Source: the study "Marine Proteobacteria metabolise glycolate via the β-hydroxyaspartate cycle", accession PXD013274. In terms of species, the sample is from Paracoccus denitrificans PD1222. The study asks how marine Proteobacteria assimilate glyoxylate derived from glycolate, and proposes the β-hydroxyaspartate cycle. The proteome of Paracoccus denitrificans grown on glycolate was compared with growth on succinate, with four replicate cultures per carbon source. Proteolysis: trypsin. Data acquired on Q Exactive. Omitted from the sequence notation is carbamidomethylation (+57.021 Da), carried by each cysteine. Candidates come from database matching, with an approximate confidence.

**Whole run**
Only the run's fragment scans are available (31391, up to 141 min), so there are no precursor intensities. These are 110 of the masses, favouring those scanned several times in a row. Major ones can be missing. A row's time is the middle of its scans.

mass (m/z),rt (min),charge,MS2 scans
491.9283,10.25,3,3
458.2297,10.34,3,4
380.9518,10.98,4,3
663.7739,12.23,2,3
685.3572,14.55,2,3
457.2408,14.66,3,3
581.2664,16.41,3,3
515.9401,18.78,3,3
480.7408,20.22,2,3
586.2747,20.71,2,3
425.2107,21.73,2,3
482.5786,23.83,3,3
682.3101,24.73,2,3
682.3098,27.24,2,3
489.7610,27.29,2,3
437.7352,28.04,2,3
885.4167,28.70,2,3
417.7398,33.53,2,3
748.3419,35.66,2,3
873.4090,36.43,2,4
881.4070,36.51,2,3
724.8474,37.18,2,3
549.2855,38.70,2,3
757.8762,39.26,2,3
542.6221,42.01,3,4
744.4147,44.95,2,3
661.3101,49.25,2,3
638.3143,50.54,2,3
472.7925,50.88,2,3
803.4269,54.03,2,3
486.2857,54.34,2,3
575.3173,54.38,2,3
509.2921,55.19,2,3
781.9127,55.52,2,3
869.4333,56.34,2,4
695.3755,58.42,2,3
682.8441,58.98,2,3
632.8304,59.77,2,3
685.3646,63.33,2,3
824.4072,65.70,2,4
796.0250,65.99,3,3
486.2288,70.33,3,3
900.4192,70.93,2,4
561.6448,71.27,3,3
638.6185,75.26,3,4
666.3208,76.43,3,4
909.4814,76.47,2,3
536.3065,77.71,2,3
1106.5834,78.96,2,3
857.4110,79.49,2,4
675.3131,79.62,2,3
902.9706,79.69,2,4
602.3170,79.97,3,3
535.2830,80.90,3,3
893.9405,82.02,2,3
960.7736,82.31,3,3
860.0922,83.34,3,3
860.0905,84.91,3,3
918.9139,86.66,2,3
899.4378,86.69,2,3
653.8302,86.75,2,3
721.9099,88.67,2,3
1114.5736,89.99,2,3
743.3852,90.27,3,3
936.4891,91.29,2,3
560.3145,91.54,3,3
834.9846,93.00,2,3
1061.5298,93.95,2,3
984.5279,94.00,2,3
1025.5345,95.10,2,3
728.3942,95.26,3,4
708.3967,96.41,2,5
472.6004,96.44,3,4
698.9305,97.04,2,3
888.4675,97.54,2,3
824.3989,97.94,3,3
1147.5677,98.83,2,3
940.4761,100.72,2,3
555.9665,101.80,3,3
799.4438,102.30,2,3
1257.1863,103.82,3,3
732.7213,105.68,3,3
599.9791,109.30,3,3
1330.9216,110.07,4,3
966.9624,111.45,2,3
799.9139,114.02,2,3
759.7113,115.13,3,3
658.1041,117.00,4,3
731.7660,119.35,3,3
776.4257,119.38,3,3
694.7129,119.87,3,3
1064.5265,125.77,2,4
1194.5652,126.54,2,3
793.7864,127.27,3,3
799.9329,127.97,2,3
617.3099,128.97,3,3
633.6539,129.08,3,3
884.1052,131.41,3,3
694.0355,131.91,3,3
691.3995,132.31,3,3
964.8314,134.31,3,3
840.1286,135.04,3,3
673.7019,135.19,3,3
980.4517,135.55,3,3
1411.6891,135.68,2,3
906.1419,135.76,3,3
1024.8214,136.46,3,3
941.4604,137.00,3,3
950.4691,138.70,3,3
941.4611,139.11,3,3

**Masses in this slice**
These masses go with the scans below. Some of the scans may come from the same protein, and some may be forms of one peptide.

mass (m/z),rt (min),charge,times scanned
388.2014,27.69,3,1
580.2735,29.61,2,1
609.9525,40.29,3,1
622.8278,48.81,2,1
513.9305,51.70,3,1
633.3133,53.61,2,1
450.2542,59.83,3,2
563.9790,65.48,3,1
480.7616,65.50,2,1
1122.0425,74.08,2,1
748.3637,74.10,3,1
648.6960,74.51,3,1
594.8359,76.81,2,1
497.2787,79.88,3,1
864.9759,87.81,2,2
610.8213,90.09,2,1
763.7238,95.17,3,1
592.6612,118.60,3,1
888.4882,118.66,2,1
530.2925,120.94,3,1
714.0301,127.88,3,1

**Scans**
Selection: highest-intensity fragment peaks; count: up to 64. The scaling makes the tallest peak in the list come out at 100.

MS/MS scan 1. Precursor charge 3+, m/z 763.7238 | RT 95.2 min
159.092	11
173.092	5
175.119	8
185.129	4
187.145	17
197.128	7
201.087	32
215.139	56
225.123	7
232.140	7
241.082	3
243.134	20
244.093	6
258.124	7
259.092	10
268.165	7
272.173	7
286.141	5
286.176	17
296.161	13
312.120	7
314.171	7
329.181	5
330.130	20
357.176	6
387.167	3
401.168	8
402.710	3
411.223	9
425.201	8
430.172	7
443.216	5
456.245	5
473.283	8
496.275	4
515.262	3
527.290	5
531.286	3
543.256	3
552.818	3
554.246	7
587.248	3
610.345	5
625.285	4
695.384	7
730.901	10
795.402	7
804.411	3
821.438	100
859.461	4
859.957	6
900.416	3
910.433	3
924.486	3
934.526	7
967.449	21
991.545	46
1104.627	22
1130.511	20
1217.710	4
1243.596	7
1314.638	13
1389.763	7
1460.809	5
Peak identities: Imm-W (159.092); internal AE-CO (173.092); y(1) (175.119); internal LA (185.129); internal AE (201.087); a(2) (215.139); b(2)-H2O (225.123); internal EE-H2O (241.082); b(2) (243.134); internal AGD (244.093); internal AW (258.124); internal EE (259.092); internal GIP (268.165); internal GDI (286.141); a(3) (286.176); b(3)-H2O (296.161); internal AEE-H2O (312.120); b(3) (314.171); internal AEE (330.130); internal AGDI (357.176); internal EAW (387.167); internal AEEA (401.168); y(7)-NH3²⁺ (402.710); y(7)²⁺ (411.223); b(4)-H2O (425.201); internal WAGD (430.172); b(4) (443.216); y(4) (473.283); y(9)²⁺ (496.275); y(10)²⁺ (552.818); b(5)-H2O (554.246); y(5) (610.345); b(6)-H2O (625.285); y(13)²⁺ (695.384); y(14)²⁺ (730.901); y(7)-NH3 (804.411); y(7) (821.438); y(16)²⁺ (859.461); y(16)²⁺+i (859.957); b(8) (900.416); y(8) (934.526); y(9) (991.545); y(10) (1104.627); y(11) (1217.710); y(13) (1389.763); y(14) (1460.809)
Peptide candidates: {"ELAEEAWAGDIIGIPNHGQLR": 0.99}
Source protein: Peptide chain release factor 3 (prfC, A1B0I9)

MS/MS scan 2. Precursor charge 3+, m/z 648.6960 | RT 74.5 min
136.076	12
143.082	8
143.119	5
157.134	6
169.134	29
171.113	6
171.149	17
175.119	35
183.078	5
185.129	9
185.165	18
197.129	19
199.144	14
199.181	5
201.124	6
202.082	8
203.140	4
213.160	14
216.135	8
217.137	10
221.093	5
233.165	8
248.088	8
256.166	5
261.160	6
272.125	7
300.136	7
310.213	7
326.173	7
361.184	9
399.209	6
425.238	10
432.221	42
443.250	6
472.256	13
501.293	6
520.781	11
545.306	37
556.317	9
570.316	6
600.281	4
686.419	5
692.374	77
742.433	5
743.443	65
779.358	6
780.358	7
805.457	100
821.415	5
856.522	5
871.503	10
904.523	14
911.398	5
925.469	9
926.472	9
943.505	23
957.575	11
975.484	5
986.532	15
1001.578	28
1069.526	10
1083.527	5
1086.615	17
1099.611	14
Peak identities: internal AA (143.082); internal AV-CO (143.119); internal LA-CO (157.134); internal PV-CO (169.134); internal AV (171.113); y(1) (175.119); internal LA (185.129); internal VL-CO (185.165); internal PV (197.129); internal SN (202.082); internal VL (213.160); b(2) (216.135); internal LF-CO (233.165); internal LAA (256.166); internal LF (261.160); internal PMA (300.136); internal PVL (310.213); y(3) (361.184); internal PMAV (399.209); y(4) (432.221); b(9)²⁺ (472.256); y(9)²⁺ (501.293); b(10)²⁺ (520.781); y(5) (545.306); b(11)²⁺ (570.316); internal PMAVSN (600.281); y(6) (692.374); b(7) (742.433); y(7) (805.457); y(8) (904.523); b(9)-NH3 (926.472); b(9) (943.505); y(9) (1001.578)
Peptide candidates: {"SKKPMAVSNPVLFLAADR": 0.99}
Source protein: Peptide chain release factor 3 (prfC, A1B0I9)
Apparently also in the isolation window: VVLDGQDVAILR, charge 2, m/z 649.38; its peaks: b(2) (199.144); y(6) (686.419); y(8) (871.503); y(9) (986.532); y(10) (1099.611)

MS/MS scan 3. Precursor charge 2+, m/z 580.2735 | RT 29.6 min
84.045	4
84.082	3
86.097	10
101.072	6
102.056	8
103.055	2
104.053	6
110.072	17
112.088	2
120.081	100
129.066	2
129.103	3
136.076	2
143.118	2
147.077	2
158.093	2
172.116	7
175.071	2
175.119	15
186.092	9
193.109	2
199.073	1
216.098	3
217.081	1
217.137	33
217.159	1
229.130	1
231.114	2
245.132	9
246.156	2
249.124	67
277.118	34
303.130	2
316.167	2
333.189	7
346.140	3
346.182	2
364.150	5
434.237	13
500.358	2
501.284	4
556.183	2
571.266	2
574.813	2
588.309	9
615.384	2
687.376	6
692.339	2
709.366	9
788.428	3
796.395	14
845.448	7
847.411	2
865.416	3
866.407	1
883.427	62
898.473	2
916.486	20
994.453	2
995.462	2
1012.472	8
Peak identities: Imm-E-H2O (84.045); Imm-Q (101.072); Imm-E (102.056); Imm-R-NH3 (112.088); Imm-F (120.081); internal SS-CO (147.077); y(1)-NH3 (158.093); internal SS (175.071); y(1) (175.119); internal ES-H2O (199.073); internal SQ (216.098); internal ES (217.081); y(2)-NH3 (229.130); y(2) (246.156); a(2) (249.124); b(2) (277.118); internal SSQ (303.130); y(3) (333.189); b(3)-H2O (346.140); y(6)-H2O²⁺ (346.182); b(3) (364.150); y(4) (434.237); parent-H2O²⁺ (571.266); y(6)-NH3 (692.339); y(6) (709.366); y(7) (796.395); y(8)-H2O (865.416); y(8)-NH3 (866.407); y(8) (883.427); y(9)-H2O (994.453); y(9)-H2O+i (995.462); y(9) (1012.472)
Peptide candidates: {"FESSQFTSAR": 0.99}
Source protein: Peptide chain release factor 3 (prfC, A1B0I9)
Apparently also in the isolation window: MIAGTVSPTAGR, charge 2, m/z 580.81; its peaks: b(2) (245.132); b(3) (316.167); y(6) (588.309); y(7) (687.376); y(8) (788.428); y(9) (845.448); y(10) (916.486)

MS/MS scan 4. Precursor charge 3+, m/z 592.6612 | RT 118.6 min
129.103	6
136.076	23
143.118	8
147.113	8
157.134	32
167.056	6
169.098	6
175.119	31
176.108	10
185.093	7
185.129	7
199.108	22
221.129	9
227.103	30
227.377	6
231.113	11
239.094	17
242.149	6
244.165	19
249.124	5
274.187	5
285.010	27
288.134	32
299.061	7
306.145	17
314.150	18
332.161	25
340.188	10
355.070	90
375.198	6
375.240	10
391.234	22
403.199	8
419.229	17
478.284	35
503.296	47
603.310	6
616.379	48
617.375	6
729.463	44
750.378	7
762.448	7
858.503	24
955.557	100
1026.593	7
Peak identities: internal AP (169.098); y(1) (175.119); internal PS (185.093); internal PE-CO (199.108); a(2) (221.129); internal PE (227.103); b(2)-H2O (231.113); internal LQ (242.149); b(2) (249.124); y(2) (274.187); b(3)-H2O (288.134); b(3) (306.145); internal PSF-H2O (314.150); internal PSF (332.161); internal PEL (340.188); y(3) (375.240); a(4) (391.234); internal PSFA (403.199); b(4) (419.229); y(8)²⁺ (478.284); y(4) (503.296); b(6) (603.310); y(5) (616.379); y(6) (729.463); b(7) (750.378); y(7) (858.503); y(8) (955.557); y(9) (1026.593)
Peptide candidates: {"FTGIPSFAPELLQTVR": 0.99}
Source protein: Peptide chain release factor 3 (prfC, A1B0I9)

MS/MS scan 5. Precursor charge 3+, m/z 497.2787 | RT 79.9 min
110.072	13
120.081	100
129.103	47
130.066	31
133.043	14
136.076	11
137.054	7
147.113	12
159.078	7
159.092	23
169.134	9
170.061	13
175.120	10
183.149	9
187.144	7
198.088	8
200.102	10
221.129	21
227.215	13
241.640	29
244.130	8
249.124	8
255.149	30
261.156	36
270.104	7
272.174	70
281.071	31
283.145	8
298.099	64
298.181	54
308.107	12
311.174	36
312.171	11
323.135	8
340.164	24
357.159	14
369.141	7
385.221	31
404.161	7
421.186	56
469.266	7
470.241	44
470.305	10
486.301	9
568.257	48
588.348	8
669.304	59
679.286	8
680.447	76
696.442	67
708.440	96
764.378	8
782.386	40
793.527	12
Peak identities: Imm-F (120.081); y(1)-H2O (129.103); Imm-C(cam) (133.043); y(1) (147.113); y(2)-NH3 (244.130); y(2) (261.156); b(5)²⁺ (298.181); b(3) (385.221); y(3)-NH3 (404.161); y(3) (421.186); y(4) (568.257); y(5) (669.304); a(6) (680.447); b(6) (708.440); y(6)-H2O (764.378); y(6) (782.386)
Peptide candidates: {"LRDLPILTFCNK": 0.99}
Source protein: Peptide chain release factor 3 (prfC, A1B0I9)

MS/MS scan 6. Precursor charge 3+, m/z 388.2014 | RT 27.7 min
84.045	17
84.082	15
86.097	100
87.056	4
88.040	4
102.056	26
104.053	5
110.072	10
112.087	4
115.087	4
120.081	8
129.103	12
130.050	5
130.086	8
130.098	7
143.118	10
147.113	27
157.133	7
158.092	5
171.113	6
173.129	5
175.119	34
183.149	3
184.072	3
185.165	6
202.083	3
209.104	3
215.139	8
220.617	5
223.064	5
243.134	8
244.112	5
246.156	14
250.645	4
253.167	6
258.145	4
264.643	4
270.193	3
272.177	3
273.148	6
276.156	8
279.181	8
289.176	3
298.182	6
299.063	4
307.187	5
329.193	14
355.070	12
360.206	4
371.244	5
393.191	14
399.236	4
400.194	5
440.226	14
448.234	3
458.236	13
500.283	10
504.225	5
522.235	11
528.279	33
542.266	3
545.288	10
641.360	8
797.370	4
Peak identities: Imm-E-H2O (84.045); Imm-L/I (86.097); Imm-E (102.056); Imm-M (104.053); Imm-R-NH3 (112.087); y(1)-NH3 (158.092); y(1) (175.119); internal EL-CO (215.139); internal EL (243.134); y(2) (246.156); b(2)-NH3 (253.167); b(4)²⁺ (264.643); b(2) (270.193); y(3)-CH4SO (329.193); a(3) (371.244); y(3) (393.191); b(3) (399.236); y(4)-CH4SO (458.236); a(4) (500.283); y(4)-H2O (504.225); y(4) (522.235); b(4) (528.279); b(5) (641.360)
Peptide candidates: {"LREELEM(ox)AR": 0.50, "LREEIEM(ox)AR": 0.50}
These differ only by I and L, which have the same mass.
Source protein: Peptide chain release factor 3 (prfC, A1B0I9)

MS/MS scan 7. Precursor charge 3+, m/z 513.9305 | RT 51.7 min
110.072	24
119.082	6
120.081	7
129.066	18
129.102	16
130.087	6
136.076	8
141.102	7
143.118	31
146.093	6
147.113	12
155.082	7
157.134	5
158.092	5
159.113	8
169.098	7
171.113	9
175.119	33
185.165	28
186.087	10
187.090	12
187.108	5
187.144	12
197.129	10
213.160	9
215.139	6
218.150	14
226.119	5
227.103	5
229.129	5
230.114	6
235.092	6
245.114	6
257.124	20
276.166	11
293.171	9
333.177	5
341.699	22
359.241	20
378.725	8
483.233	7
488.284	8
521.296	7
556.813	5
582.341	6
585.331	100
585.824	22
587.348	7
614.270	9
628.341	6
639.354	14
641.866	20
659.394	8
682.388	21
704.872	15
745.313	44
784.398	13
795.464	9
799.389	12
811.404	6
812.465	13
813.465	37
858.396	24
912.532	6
Peak identities: y(1)-NH3 (158.092); y(1) (175.119); y(2)-NH3 (229.129); a(2) (235.092); y(5)²⁺ (293.171); y(6)²⁺ (341.699); y(3) (359.241); internal NRPD (483.233); y(4) (488.284); y(5) (585.331); y(11)²⁺ (639.354); y(6) (682.388); y(12)²⁺ (704.872); b(6) (745.313); y(7) (795.464); b(7) (858.396)
Peptide candidates: {"MMNRPDLPPEIAR": 0.99}
Source protein: Peptide chain release factor 3 (prfC, A1B0I9)

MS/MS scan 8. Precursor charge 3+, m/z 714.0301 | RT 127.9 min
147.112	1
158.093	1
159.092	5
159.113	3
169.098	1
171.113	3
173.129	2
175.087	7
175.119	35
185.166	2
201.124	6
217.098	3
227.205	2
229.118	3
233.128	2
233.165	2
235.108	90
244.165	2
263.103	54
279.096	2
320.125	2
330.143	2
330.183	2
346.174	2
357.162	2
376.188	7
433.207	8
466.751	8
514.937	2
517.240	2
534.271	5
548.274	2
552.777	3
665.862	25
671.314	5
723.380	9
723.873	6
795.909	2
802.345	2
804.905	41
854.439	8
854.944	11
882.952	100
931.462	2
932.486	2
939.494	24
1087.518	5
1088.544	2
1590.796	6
Peak identities: y(1)-NH3 (158.093); internal IG (171.113); y(1) (175.119); internal DL-CO (201.124); internal DL (229.118); a(2) (235.108); b(2) (263.103); internal YD (279.096); b(3) (376.188); b(4) (433.207); y(7)²⁺ (466.751); y(4)-NH3 (517.240); y(4) (534.271); y(9)²⁺ (552.777); y(11)²⁺ (665.862); y(12)²⁺ (723.380); y(13)-H2O²⁺ (795.909); y(13)²⁺ (804.905); y(14)²⁺ (854.439); y(14)²⁺+i (854.944); y(15)²⁺ (882.952); y(16)²⁺ (939.494); y(9)-NH3 (1087.518); y(13)-H2O (1590.796)
Peptide candidates: {"DFIGVYDLLGDRLEIMDR": 0.99}
Source protein: Peptide chain release factor 3 (prfC, A1B0I9)

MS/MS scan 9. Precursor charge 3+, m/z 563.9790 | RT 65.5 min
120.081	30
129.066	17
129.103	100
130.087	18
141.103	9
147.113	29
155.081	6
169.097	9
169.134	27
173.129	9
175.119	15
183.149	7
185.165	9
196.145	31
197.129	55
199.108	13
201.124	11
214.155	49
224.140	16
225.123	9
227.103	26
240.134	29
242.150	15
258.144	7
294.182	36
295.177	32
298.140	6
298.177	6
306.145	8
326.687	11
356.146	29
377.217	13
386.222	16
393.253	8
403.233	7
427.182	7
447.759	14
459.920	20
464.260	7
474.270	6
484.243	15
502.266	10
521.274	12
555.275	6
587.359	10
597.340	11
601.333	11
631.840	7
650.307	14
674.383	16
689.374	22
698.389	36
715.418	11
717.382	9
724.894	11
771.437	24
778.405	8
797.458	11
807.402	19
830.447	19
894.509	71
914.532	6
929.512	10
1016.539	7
Peak identities: Imm-F (120.081); y(1)-H2O (129.103); y(1)-NH3 (130.087); internal AP-CO (141.103); y(1) (147.113); internal AP (169.097); internal VT-CO (173.129); y(3)²⁺ (197.129); internal PE-CO (199.108); internal VT (201.124); a(2) (214.155); b(2)-H2O (224.140); b(2)-NH3 (225.123); internal PE (227.103); internal EK-H2O (240.134); b(2) (242.150); internal EK (258.144); y(2) (294.182); b(3)-H2O (295.177); internal APE (298.140); internal PVT (298.177); internal TGF (306.145); internal PEE (356.146); y(3) (393.253); internal APEE (427.182); y(8)²⁺ (447.759); y(12)³⁺ (459.920); internal PEEK (484.243); internal PVTGF (502.266); b(5)-H2O (521.274); y(5) (597.340); internal PVTGFV (601.333); y(11)-H2O²⁺ (631.840); y(12)²⁺ (689.374); y(6) (698.389); y(13)²⁺ (724.894); b(7)-H2O (778.405); y(7) (797.458); y(8) (894.509)
Peptide candidates: {"QIAPEEKPVTGFVFK": 0.99}
Source protein: Peptide chain release factor 3 (prfC, A1B0I9)

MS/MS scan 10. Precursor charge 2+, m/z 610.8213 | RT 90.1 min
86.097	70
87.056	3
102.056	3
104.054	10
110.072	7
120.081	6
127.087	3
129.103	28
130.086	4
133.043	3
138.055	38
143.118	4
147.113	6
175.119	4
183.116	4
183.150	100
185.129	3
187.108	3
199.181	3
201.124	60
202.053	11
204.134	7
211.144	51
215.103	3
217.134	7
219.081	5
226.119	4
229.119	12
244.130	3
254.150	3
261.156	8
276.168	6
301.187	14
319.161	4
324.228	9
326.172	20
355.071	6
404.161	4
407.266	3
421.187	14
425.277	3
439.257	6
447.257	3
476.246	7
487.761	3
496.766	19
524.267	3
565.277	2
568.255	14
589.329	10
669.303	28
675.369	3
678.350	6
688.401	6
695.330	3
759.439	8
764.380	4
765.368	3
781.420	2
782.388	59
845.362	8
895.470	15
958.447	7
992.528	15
Against scan 5, this peptide measures about 269.19 Da lighter. Shared peaks include scan 5's y(1), y(2), y(3), y(4), y(5) and y(6). Shifted by that mass: scan 5's b(6) to 439.257 (b(4) here).
Peak identities: Imm-L/I (86.097); Imm-N (87.056); Imm-F (120.081); y(1)-H2O (129.103); y(1)-NH3 (130.086); Imm-C(cam) (133.043); y(1) (147.113); internal LP-CO (183.150); a(2) (201.124); internal LP (211.144); b(2) (229.119); y(2)-NH3 (244.130); y(2) (261.156); internal LPI (324.228); b(3) (326.172); y(3)-NH3 (404.161); y(3) (421.187); internal PILT (425.277); b(4) (439.257); y(8)-H2O²⁺ (487.761); y(8)²⁺ (496.766); y(4) (568.255); y(5) (669.303); y(6)-H2O (764.380); y(6)-NH3 (765.368); y(6) (782.388); y(7) (895.470); y(8) (992.528)
Peptide candidates: {"DLPILTFCNK": 0.99}
Source protein: Peptide chain release factor 3 (prfC, A1B0I9)
Apparently also in the isolation window: KAQDSDAELLAVLAETR, charge 3, m/z 610.66; its peaks: y(1) (175.119); y(2) (276.168); y(4) (476.246); y(5) (589.329); y(6) (688.401); y(7) (759.439); b(8) (845.362); b(9) (958.447)

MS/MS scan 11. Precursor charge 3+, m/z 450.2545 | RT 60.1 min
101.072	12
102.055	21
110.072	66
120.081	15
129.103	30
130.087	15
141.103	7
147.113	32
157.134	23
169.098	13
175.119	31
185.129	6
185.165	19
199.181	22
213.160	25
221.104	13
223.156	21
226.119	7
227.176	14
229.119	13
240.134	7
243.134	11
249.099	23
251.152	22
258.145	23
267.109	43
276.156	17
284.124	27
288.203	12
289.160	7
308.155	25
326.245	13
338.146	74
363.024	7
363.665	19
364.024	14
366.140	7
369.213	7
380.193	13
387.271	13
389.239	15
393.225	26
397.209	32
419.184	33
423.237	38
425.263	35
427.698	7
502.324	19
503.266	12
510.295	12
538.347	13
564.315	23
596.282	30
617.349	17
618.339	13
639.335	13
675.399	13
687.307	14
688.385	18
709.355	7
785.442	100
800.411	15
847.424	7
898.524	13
Peak identities: Imm-E (102.055); Imm-H (110.072); y(1)-H2O (129.103); y(1)-NH3 (130.087); y(1) (147.113); a(2) (157.134); b(2) (185.129); b(4)²⁺ (226.119); y(2)-H2O (258.145); y(2) (276.156); internal PAD (284.124); internal AEH (338.146); internal EHI (380.193); y(3) (389.239); y(7)²⁺ (393.225); internal IPAD (397.209); y(4) (502.324); internal PADLL (510.295); b(5) (564.315); y(5) (617.349); y(11)²⁺ (618.339); internal PADLLE (639.335); y(6) (688.385); y(7) (785.442); b(8) (847.424); y(8) (898.524)
Peptide candidates: {"LAEHIPADLLEK": 0.99}
Source protein: Peptide chain release factor 3 (prfC, A1B0I9)

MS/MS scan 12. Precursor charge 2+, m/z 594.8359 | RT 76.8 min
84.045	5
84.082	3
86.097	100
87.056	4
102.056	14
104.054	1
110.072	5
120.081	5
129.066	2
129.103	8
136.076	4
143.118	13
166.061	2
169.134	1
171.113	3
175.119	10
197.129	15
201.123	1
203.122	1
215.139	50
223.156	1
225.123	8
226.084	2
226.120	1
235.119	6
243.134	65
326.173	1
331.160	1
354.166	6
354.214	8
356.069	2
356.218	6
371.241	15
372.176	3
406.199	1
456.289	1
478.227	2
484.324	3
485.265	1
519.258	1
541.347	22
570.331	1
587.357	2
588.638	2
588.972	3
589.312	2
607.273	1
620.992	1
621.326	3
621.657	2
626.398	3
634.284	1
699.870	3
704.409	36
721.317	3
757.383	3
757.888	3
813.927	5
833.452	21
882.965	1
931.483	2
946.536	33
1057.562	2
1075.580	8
Peak identities: Imm-E-H2O (84.045); Imm-L/I (86.097); Imm-E (102.056); Imm-Y (136.076); internal GL-CO (143.118); internal PV-CO (169.134); internal GL (171.113); y(1) (175.119); internal PV (197.129); a(2) (215.139); b(2)-H2O (225.123); b(2) (243.134); internal ELE-H2O (354.166); y(3)-NH3 (354.214); b(3) (356.218); y(3) (371.241); internal ELE (372.176); internal LEY (406.199); y(4) (484.324); b(4) (485.265); y(5) (541.347); y(6) (704.409); y(7) (833.452); y(8) (946.536); y(9)-H2O (1057.562); y(9) (1075.580)
Peptide candidates: {"IELEYGLPVR": 0.50, "IELEYGIPVR": 0.50}
These differ only by I and L, which have the same mass.
Source protein: Peptide chain release factor 3 (prfC, A1B0I9)

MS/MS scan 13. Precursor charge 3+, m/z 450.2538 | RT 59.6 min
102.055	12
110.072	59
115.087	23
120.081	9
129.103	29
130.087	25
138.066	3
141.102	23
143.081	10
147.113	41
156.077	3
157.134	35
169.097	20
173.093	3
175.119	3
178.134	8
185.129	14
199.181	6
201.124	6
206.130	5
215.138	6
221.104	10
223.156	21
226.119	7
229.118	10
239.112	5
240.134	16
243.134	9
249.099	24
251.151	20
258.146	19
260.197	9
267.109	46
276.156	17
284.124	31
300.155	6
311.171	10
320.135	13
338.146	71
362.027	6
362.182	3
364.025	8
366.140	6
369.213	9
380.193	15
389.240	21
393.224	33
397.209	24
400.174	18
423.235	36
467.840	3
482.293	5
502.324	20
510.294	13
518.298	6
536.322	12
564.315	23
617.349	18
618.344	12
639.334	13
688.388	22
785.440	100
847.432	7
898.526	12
Same precursor as scan 11. Recurring here: scan 11's y(2), y(3), y(4), y(5), y(6), y(7), y(7)²⁺ and y(8).
Peak identities: Imm-E (102.055); Imm-H (110.072); y(1)-H2O (129.103); y(1)-NH3 (130.087); internal PA-CO (141.102); y(1) (147.113); a(2) (157.134); internal PA (169.097); b(2) (185.129); internal DL-CO (201.124); internal LE-CO (215.138); internal HI-CO (223.156); b(4)²⁺ (226.119); internal DL (229.118); internal EH-CO (239.112); internal LE (243.134); internal EH-H2O (249.099); internal HI (251.151); y(2)-H2O (258.146); internal EH (267.109); y(2) (276.156); internal PAD (284.124); internal ADL (300.155); internal AEH-H2O (320.135); internal AEH (338.146); internal EHI-H2O (362.182); internal EHI (380.193); y(3) (389.240); y(7)²⁺ (393.224); internal IPAD (397.209); y(4) (502.324); internal PADLL (510.294); y(9)²⁺ (518.298); a(5) (536.322); b(5) (564.315); y(5) (617.349); internal PADLLE (639.334); y(6) (688.388); y(7) (785.440); b(8) (847.432); y(8) (898.526)
Peptide candidates: {"LAEHIPADLLEK": 0.99}
Source protein: Peptide chain release factor 3 (prfC, A1B0I9)

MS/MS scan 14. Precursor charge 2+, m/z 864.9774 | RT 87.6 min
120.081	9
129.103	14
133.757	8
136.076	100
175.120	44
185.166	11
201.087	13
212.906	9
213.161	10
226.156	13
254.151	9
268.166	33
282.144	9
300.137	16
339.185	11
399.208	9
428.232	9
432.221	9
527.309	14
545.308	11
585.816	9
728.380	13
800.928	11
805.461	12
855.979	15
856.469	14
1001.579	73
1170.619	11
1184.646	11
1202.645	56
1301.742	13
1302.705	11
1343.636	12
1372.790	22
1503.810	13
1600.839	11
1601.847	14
Compared with scan 2, this peptide measures about 215.13 Da lighter. Shared peaks include that scan's y(1), y(4), y(5), y(7) and y(9). Moved by the same mass: that scan's b(7) to 527.309 (b(5) here), b(9) to 728.380 (b(7) here).
Peak identities: Imm-F (120.081); y(1) (175.120); internal VL-CO (185.166); internal VL (213.161); b(2) (226.156); internal PMA (300.137); b(3)-H2O (339.185); internal PMAV (399.208); b(4) (428.232); y(4) (432.221); b(5) (527.309); y(5) (545.308); b(7) (728.380); y(15)²⁺ (800.928); y(7) (805.461); parent-H2O²⁺ (855.979); parent-NH3²⁺ (856.469); y(9) (1001.579); b(11) (1184.646); y(11) (1202.645); y(12) (1301.742); y(14) (1503.810); y(15) (1600.839); y(15)+i (1601.847)
Peptide candidates: {"KPMAVSNPVLFLAADR": 0.99}
Source protein: Peptide chain release factor 3 (prfC, A1B0I9)

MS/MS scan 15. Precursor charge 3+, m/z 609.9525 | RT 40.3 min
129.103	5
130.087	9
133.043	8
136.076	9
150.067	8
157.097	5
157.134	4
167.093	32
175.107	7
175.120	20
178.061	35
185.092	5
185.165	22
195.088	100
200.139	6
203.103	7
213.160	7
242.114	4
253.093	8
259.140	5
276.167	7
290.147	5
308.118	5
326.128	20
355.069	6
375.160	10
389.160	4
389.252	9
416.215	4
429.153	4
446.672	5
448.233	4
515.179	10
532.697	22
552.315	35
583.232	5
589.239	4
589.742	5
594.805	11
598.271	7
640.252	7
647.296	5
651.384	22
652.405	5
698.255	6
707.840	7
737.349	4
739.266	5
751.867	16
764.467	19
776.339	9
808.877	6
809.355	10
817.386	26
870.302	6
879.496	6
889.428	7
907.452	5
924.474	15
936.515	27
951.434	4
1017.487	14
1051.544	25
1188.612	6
Peak identities: Imm-Y (136.076); a(2) (167.093); y(1) (175.120); internal LV-CO (185.165); b(2) (195.088); internal LV (213.160); internal DH (253.093); y(2)-NH3 (259.140); y(2) (276.167); b(3)-H2O (308.118); b(3) (326.128); b(7)²⁺ (389.160); y(3) (389.252); b(8)²⁺ (446.672); b(10)²⁺ (532.697); y(4) (552.315); b(11)²⁺ (589.239); b(11)²⁺+i (589.742); y(10)²⁺ (594.805); b(6) (640.252); y(5) (651.384); y(12)-NH3²⁺ (707.840); y(13)²⁺ (751.867); y(6) (764.467); y(14)-NH3²⁺ (808.877); y(14)²⁺ (817.386); y(7) (879.496); y(8) (936.515); y(9) (1051.544); y(10) (1188.612)
Peptide candidates: {"GHMAQDHDGDLVYLTR": 0.99}
Source protein: Peptide chain release factor 3 (prfC, A1B0I9)

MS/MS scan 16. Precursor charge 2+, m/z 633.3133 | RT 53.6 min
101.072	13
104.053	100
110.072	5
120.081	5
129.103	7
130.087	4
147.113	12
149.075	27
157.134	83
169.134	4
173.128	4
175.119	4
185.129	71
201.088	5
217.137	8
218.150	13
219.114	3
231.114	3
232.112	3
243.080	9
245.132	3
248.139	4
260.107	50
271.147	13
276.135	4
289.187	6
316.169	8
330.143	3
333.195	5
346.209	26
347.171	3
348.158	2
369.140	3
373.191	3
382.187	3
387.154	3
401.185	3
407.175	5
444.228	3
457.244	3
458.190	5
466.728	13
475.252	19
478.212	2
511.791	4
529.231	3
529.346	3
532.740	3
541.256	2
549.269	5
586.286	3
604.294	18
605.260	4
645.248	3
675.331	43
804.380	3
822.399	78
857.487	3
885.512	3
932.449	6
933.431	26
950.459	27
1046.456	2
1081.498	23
Peak identities: Imm-Q (101.072); Imm-M (104.053); Imm-F (120.081); y(1)-H2O (129.103); y(1)-NH3 (130.087); y(1) (147.113); a(2) (157.134); b(2) (185.129); internal AE (201.088); internal LM-CO (217.137); y(2) (218.150); internal FA (219.114); internal MQ-CO (232.112); internal LM (245.132); internal QF-CO (248.139); internal MQ (260.107); internal QF (276.135); y(3) (289.187); b(3) (316.169); internal FAE-H2O (330.143); y(4) (346.209); internal QFA (347.171); internal FAE (348.158); internal LMQ (373.191); internal AEEG (387.154); internal MQF (407.175); b(4) (444.228); y(5)-H2O (457.244); y(9)-H2O²⁺ (466.728); y(5) (475.252); internal MQFA (478.212); y(10)-NH3²⁺ (532.740); y(10)²⁺ (541.256); y(6)-H2O (586.286); y(6) (604.294); y(7) (675.331); y(8) (822.399); y(9)-H2O (932.449); y(9)-NH3 (933.431); y(9) (950.459); y(10) (1081.498)
Peptide candidates: {"ALMQFAEEGAAK": 0.99}
Source protein: Peptide chain release factor 3 (prfC, A1B0I9)

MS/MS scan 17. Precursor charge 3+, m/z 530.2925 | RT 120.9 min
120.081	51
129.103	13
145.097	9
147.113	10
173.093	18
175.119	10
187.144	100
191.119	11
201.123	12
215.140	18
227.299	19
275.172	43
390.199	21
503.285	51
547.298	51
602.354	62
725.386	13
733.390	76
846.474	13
Peak identities: y(1)-H2O (129.103); internal TA-CO (145.097); y(1) (147.113); internal TA (173.093); a(2) (187.144); y(2)-NH3 (201.123); b(2) (215.140); y(3) (275.172); y(4) (390.199); y(5) (503.285); y(6) (602.354); b(8)-H2O (725.386); y(7) (733.390); y(8) (846.474)
Peptide candidates: {"TLTAVDAAIMVIDGAK": 0.99}
Source protein: Peptide chain release factor 3 (prfC, A1B0I9)

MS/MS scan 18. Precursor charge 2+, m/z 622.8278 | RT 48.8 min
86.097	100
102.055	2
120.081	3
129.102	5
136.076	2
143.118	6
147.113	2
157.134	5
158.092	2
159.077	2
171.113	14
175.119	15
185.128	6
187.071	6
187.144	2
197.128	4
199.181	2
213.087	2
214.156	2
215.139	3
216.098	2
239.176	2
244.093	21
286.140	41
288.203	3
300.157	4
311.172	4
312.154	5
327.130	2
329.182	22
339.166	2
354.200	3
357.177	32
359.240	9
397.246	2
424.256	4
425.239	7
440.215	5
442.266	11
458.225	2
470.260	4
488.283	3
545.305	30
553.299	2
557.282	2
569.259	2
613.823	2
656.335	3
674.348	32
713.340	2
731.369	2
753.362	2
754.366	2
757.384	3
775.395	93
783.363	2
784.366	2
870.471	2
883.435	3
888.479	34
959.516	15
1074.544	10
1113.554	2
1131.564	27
Peak identities: Imm-L/I (86.097); Imm-E (102.055); a(2) (143.118); internal AL-CO (157.134); y(1)-NH3 (158.092); internal DA-CO (159.077); b(2) (171.113); y(1) (175.119); internal AL (185.128); internal DA (187.071); internal LT-CO (187.144); internal LT-H2O (197.128); internal LT (215.139); internal GDA (244.093); b(3) (286.140); y(2) (288.203); internal DAL (300.157); a(4) (329.182); b(4)-H2O (339.166); b(4) (357.177); y(3) (359.240); a(5) (442.266); b(5) (470.260); y(4) (488.283); y(5) (545.305); b(6)-H2O (553.299); y(11)-H2O²⁺ (557.282); parent-H2O²⁺ (613.823); y(6)-H2O (656.335); y(6) (674.348); y(7) (775.395); y(8)-H2O (870.471); y(8) (888.479); y(9) (959.516); y(10) (1074.544); y(11)-H2O (1113.554); y(11) (1131.564)
Peptide candidates: {"IGDALTEGEALR": 0.99}
Source protein: Peptide chain release factor 3 (prfC, A1B0I9)

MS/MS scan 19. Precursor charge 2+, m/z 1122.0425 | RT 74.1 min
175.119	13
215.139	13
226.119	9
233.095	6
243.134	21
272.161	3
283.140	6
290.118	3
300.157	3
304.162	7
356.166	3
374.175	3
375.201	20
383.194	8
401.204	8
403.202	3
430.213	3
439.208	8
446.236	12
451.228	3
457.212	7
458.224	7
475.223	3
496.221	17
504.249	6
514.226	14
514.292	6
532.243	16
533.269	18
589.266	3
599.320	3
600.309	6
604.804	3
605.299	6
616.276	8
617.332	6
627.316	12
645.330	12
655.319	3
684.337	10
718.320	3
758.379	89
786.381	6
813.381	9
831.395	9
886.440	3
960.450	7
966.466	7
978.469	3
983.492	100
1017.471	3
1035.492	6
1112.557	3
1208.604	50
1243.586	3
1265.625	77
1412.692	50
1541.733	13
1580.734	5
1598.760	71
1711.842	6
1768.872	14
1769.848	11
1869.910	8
Peak identities: y(1) (175.119); a(2) (215.139); internal PQ (226.119); internal MT (233.095); b(2) (243.134); internal TGI (272.161); internal GPQ (283.140); internal MTG (290.118); internal IGE (300.157); y(2) (304.162); b(3)-H2O (356.166); b(3) (374.175); y(3) (375.201); internal LMTG (403.202); y(4) (446.236); internal PQPQ (451.228); b(4)-H2O (457.212); b(4) (475.223); a(5) (504.249); b(5) (532.243); y(5) (533.269); y(11)²⁺ (604.804); a(6) (617.332); b(6)-H2O (627.316); b(6) (645.330); b(7)-H2O (684.337); y(7) (758.379); b(8)-H2O (813.381); b(8) (831.395); y(8) (886.440); b(9)-H2O (960.450); y(9)-NH3 (966.466); b(9) (978.469); y(9) (983.492); b(10)-H2O (1017.471); b(10) (1035.492); y(11) (1208.604); y(12) (1265.625); y(13) (1412.692); y(14) (1541.733); y(15)-H2O (1580.734); y(15) (1598.760); y(16) (1711.842); y(17) (1768.872); y(18) (1869.910)
Peptide candidates: {"ELMTGIGEFGPQPQPQSAAER": 0.99}
Source protein: Peptide chain release factor 3 (prfC, A1B0I9)

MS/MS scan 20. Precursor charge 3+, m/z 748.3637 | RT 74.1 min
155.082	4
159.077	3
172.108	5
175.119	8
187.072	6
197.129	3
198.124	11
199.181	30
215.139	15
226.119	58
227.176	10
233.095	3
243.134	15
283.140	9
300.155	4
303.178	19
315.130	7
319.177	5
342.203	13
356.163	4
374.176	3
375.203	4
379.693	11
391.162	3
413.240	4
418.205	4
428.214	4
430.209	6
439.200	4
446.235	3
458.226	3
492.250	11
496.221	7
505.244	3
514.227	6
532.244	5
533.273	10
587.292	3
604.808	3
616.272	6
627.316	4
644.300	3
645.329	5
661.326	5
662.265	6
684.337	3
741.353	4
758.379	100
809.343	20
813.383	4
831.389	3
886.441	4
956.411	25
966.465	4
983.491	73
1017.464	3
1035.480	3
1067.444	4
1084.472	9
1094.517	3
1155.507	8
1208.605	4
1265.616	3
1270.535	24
The same neutral mass as scan 19, at another charge and at about the same time. The peaks in common include that scan's y(4), y(5), y(7), y(8), y(9), y(11), y(11)²⁺ and y(12).
Peak identities: internal GP (155.082); internal TG (159.077); y(1) (175.119); internal GE (187.072); internal PQ-CO (198.124); a(2) (215.139); internal PQ (226.119); internal MT (233.095); b(2) (243.134); internal GPQ (283.140); internal IGE (300.155); b(3)-H2O (356.163); b(3) (374.176); y(3) (375.203); y(7)²⁺ (379.693); internal GEFG (391.162); internal FGPQ (430.209); y(4) (446.235); y(9)²⁺ (492.250); b(5)-H2O (514.227); b(5) (532.244); y(5) (533.273); y(11)²⁺ (604.808); b(6)-H2O (627.316); y(6)-NH3 (644.300); b(6) (645.329); y(6) (661.326); b(7)-H2O (684.337); y(7)-NH3 (741.353); y(7) (758.379); b(8)-H2O (813.383); b(8) (831.389); y(8) (886.441); y(9)-NH3 (966.465); y(9) (983.491); b(10)-H2O (1017.464); b(10) (1035.480); y(10)-NH3 (1094.517); y(11) (1208.605); y(12) (1265.616)
Peptide candidates: {"ELMTGIGEFGPQPQPQSAAER": 0.99}
Source protein: Peptide chain release factor 3 (prfC, A1B0I9)
Apparently also in the isolation window: LIDAQFFEDDQR, charge 2, m/z 748.85; its peaks: b(2) (227.176); y(2) (303.178); b(3) (342.203); b(4) (413.240); y(3) (418.205); y(6) (809.343); y(7) (956.411); y(8) (1084.472); y(9) (1155.507); y(10) (1270.535)

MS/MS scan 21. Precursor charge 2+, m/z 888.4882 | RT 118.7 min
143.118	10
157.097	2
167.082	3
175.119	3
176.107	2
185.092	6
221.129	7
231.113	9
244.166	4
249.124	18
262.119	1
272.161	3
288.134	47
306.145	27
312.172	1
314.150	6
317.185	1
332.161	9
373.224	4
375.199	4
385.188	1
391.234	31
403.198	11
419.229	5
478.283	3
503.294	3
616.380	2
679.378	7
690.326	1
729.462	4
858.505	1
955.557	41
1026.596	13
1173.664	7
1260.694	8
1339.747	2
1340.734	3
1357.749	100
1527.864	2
Same neutral mass as scan 4, at another charge and at about the same time. The peaks in common include that scan's y(1), y(4), y(5), y(6), y(7), y(8), y(8)²⁺ and y(9).
Peak identities: internal PS-CO (157.097); internal PS-H2O (167.082); y(1) (175.119); internal PS (185.092); a(2) (221.129); b(2)-H2O (231.113); b(2) (249.124); internal TGI (272.161); b(3)-H2O (288.134); b(3) (306.145); internal PSF-H2O (314.150); internal PSF (332.161); a(4) (391.234); internal PSFA (403.198); b(4) (419.229); y(8)²⁺ (478.283); y(4) (503.294); y(5) (616.380); y(12)²⁺ (679.378); y(6) (729.462); y(7) (858.505); y(8) (955.557); y(9) (1026.596); y(10) (1173.664); y(11) (1260.694); y(12)-H2O (1339.747); y(12)-NH3 (1340.734); y(12) (1357.749); y(14) (1527.864)
Peptide candidates: {"FTGIPSFAPELLQTVR": 0.99}
Source protein: Peptide chain release factor 3 (prfC, A1B0I9)

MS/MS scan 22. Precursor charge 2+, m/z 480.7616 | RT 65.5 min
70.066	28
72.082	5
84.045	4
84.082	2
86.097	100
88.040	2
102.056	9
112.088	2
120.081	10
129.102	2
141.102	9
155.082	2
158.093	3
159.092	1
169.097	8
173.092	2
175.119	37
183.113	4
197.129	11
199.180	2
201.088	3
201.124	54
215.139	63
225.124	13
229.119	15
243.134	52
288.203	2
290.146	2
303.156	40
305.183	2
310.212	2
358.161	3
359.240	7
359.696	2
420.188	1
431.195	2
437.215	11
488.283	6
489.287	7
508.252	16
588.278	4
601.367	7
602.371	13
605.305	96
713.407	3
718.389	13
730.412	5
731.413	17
Peak identities: Imm-P (70.066); Imm-E-H2O (84.045); Imm-L/I (86.097); Imm-D (88.040); a(1) (102.056); Imm-R-NH3 (112.088); Imm-F (120.081); internal PA-CO (141.102); y(1)-NH3 (158.093); internal PA (169.097); y(1) (175.119); a(2) (215.139); b(2)-H2O (225.124); b(2) (243.134); y(2) (290.146); y(5)²⁺ (303.156); y(6)²⁺ (359.696); y(3)-NH3 (420.188); internal PAFD (431.195); y(3) (437.215); y(4) (508.252); y(5)-NH3 (588.278); y(5) (605.305); y(6) (718.389)
Peptide candidates: {"ELLPAFDR": 0.99}
Source protein: Peptide chain release factor 3 (prfC, A1B0I9)
Apparently also in the isolation window: DLELEALR, charge 2, m/z 479.76; its peaks: b(2) (229.119); y(2) (288.203); b(3) (358.161); y(3) (359.240); y(4) (488.283); y(5) (601.367); y(6) (730.412)

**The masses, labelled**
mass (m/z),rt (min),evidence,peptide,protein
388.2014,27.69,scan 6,LREELEM(ox)AR (I or L uncertain),prfC
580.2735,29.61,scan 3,FESSQFTSAR,prfC
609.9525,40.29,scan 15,GHMAQDHDGDLVYLTR,prfC
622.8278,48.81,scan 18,IGDALTEGEALR,prfC
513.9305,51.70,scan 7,MMNRPDLPPEIAR,prfC
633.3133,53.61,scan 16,ALMQFAEEGAAK,prfC
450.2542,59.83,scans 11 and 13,LAEHIPADLLEK,prfC
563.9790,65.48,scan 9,QIAPEEKPVTGFVFK,prfC
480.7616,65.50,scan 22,ELLPAFDR,prfC
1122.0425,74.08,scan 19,ELMTGIGEFGPQPQPQSAAER,prfC
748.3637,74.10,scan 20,ELMTGIGEFGPQPQPQSAAER,prfC
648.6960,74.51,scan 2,SKKPMAVSNPVLFLAADR,prfC
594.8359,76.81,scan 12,IELEYGLPVR (I or L uncertain),prfC
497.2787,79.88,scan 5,LRDLPILTFCNK,prfC
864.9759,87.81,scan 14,KPMAVSNPVLFLAADR,prfC
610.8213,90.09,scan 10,DLPILTFCNK,prfC
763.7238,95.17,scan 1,ELAEEAWAGDIIGIPNHGQLR,prfC
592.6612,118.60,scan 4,FTGIPSFAPELLQTVR,prfC
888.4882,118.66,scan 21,FTGIPSFAPELLQTVR,prfC
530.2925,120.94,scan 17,TLTAVDAAIMVIDGAK,prfC
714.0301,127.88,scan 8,DFIGVYDLLGDRLEIMDR,prfC

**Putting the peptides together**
- Scans 1, 2, 3, 4, 5, 6, 7, 8, 9, 10, 11, 12, 13, 14, 15, 16, 17, 18, 19, 20, 21 and 22: 19 peptides of Peptide chain release factor 3 (prfC, A1B0I9). These scans cover residues 1-13, 103-118, 133-144, 179-196, 216-244, 268-303, 337-403, 416-427, 454-473 and 491-506 of its 531 residues.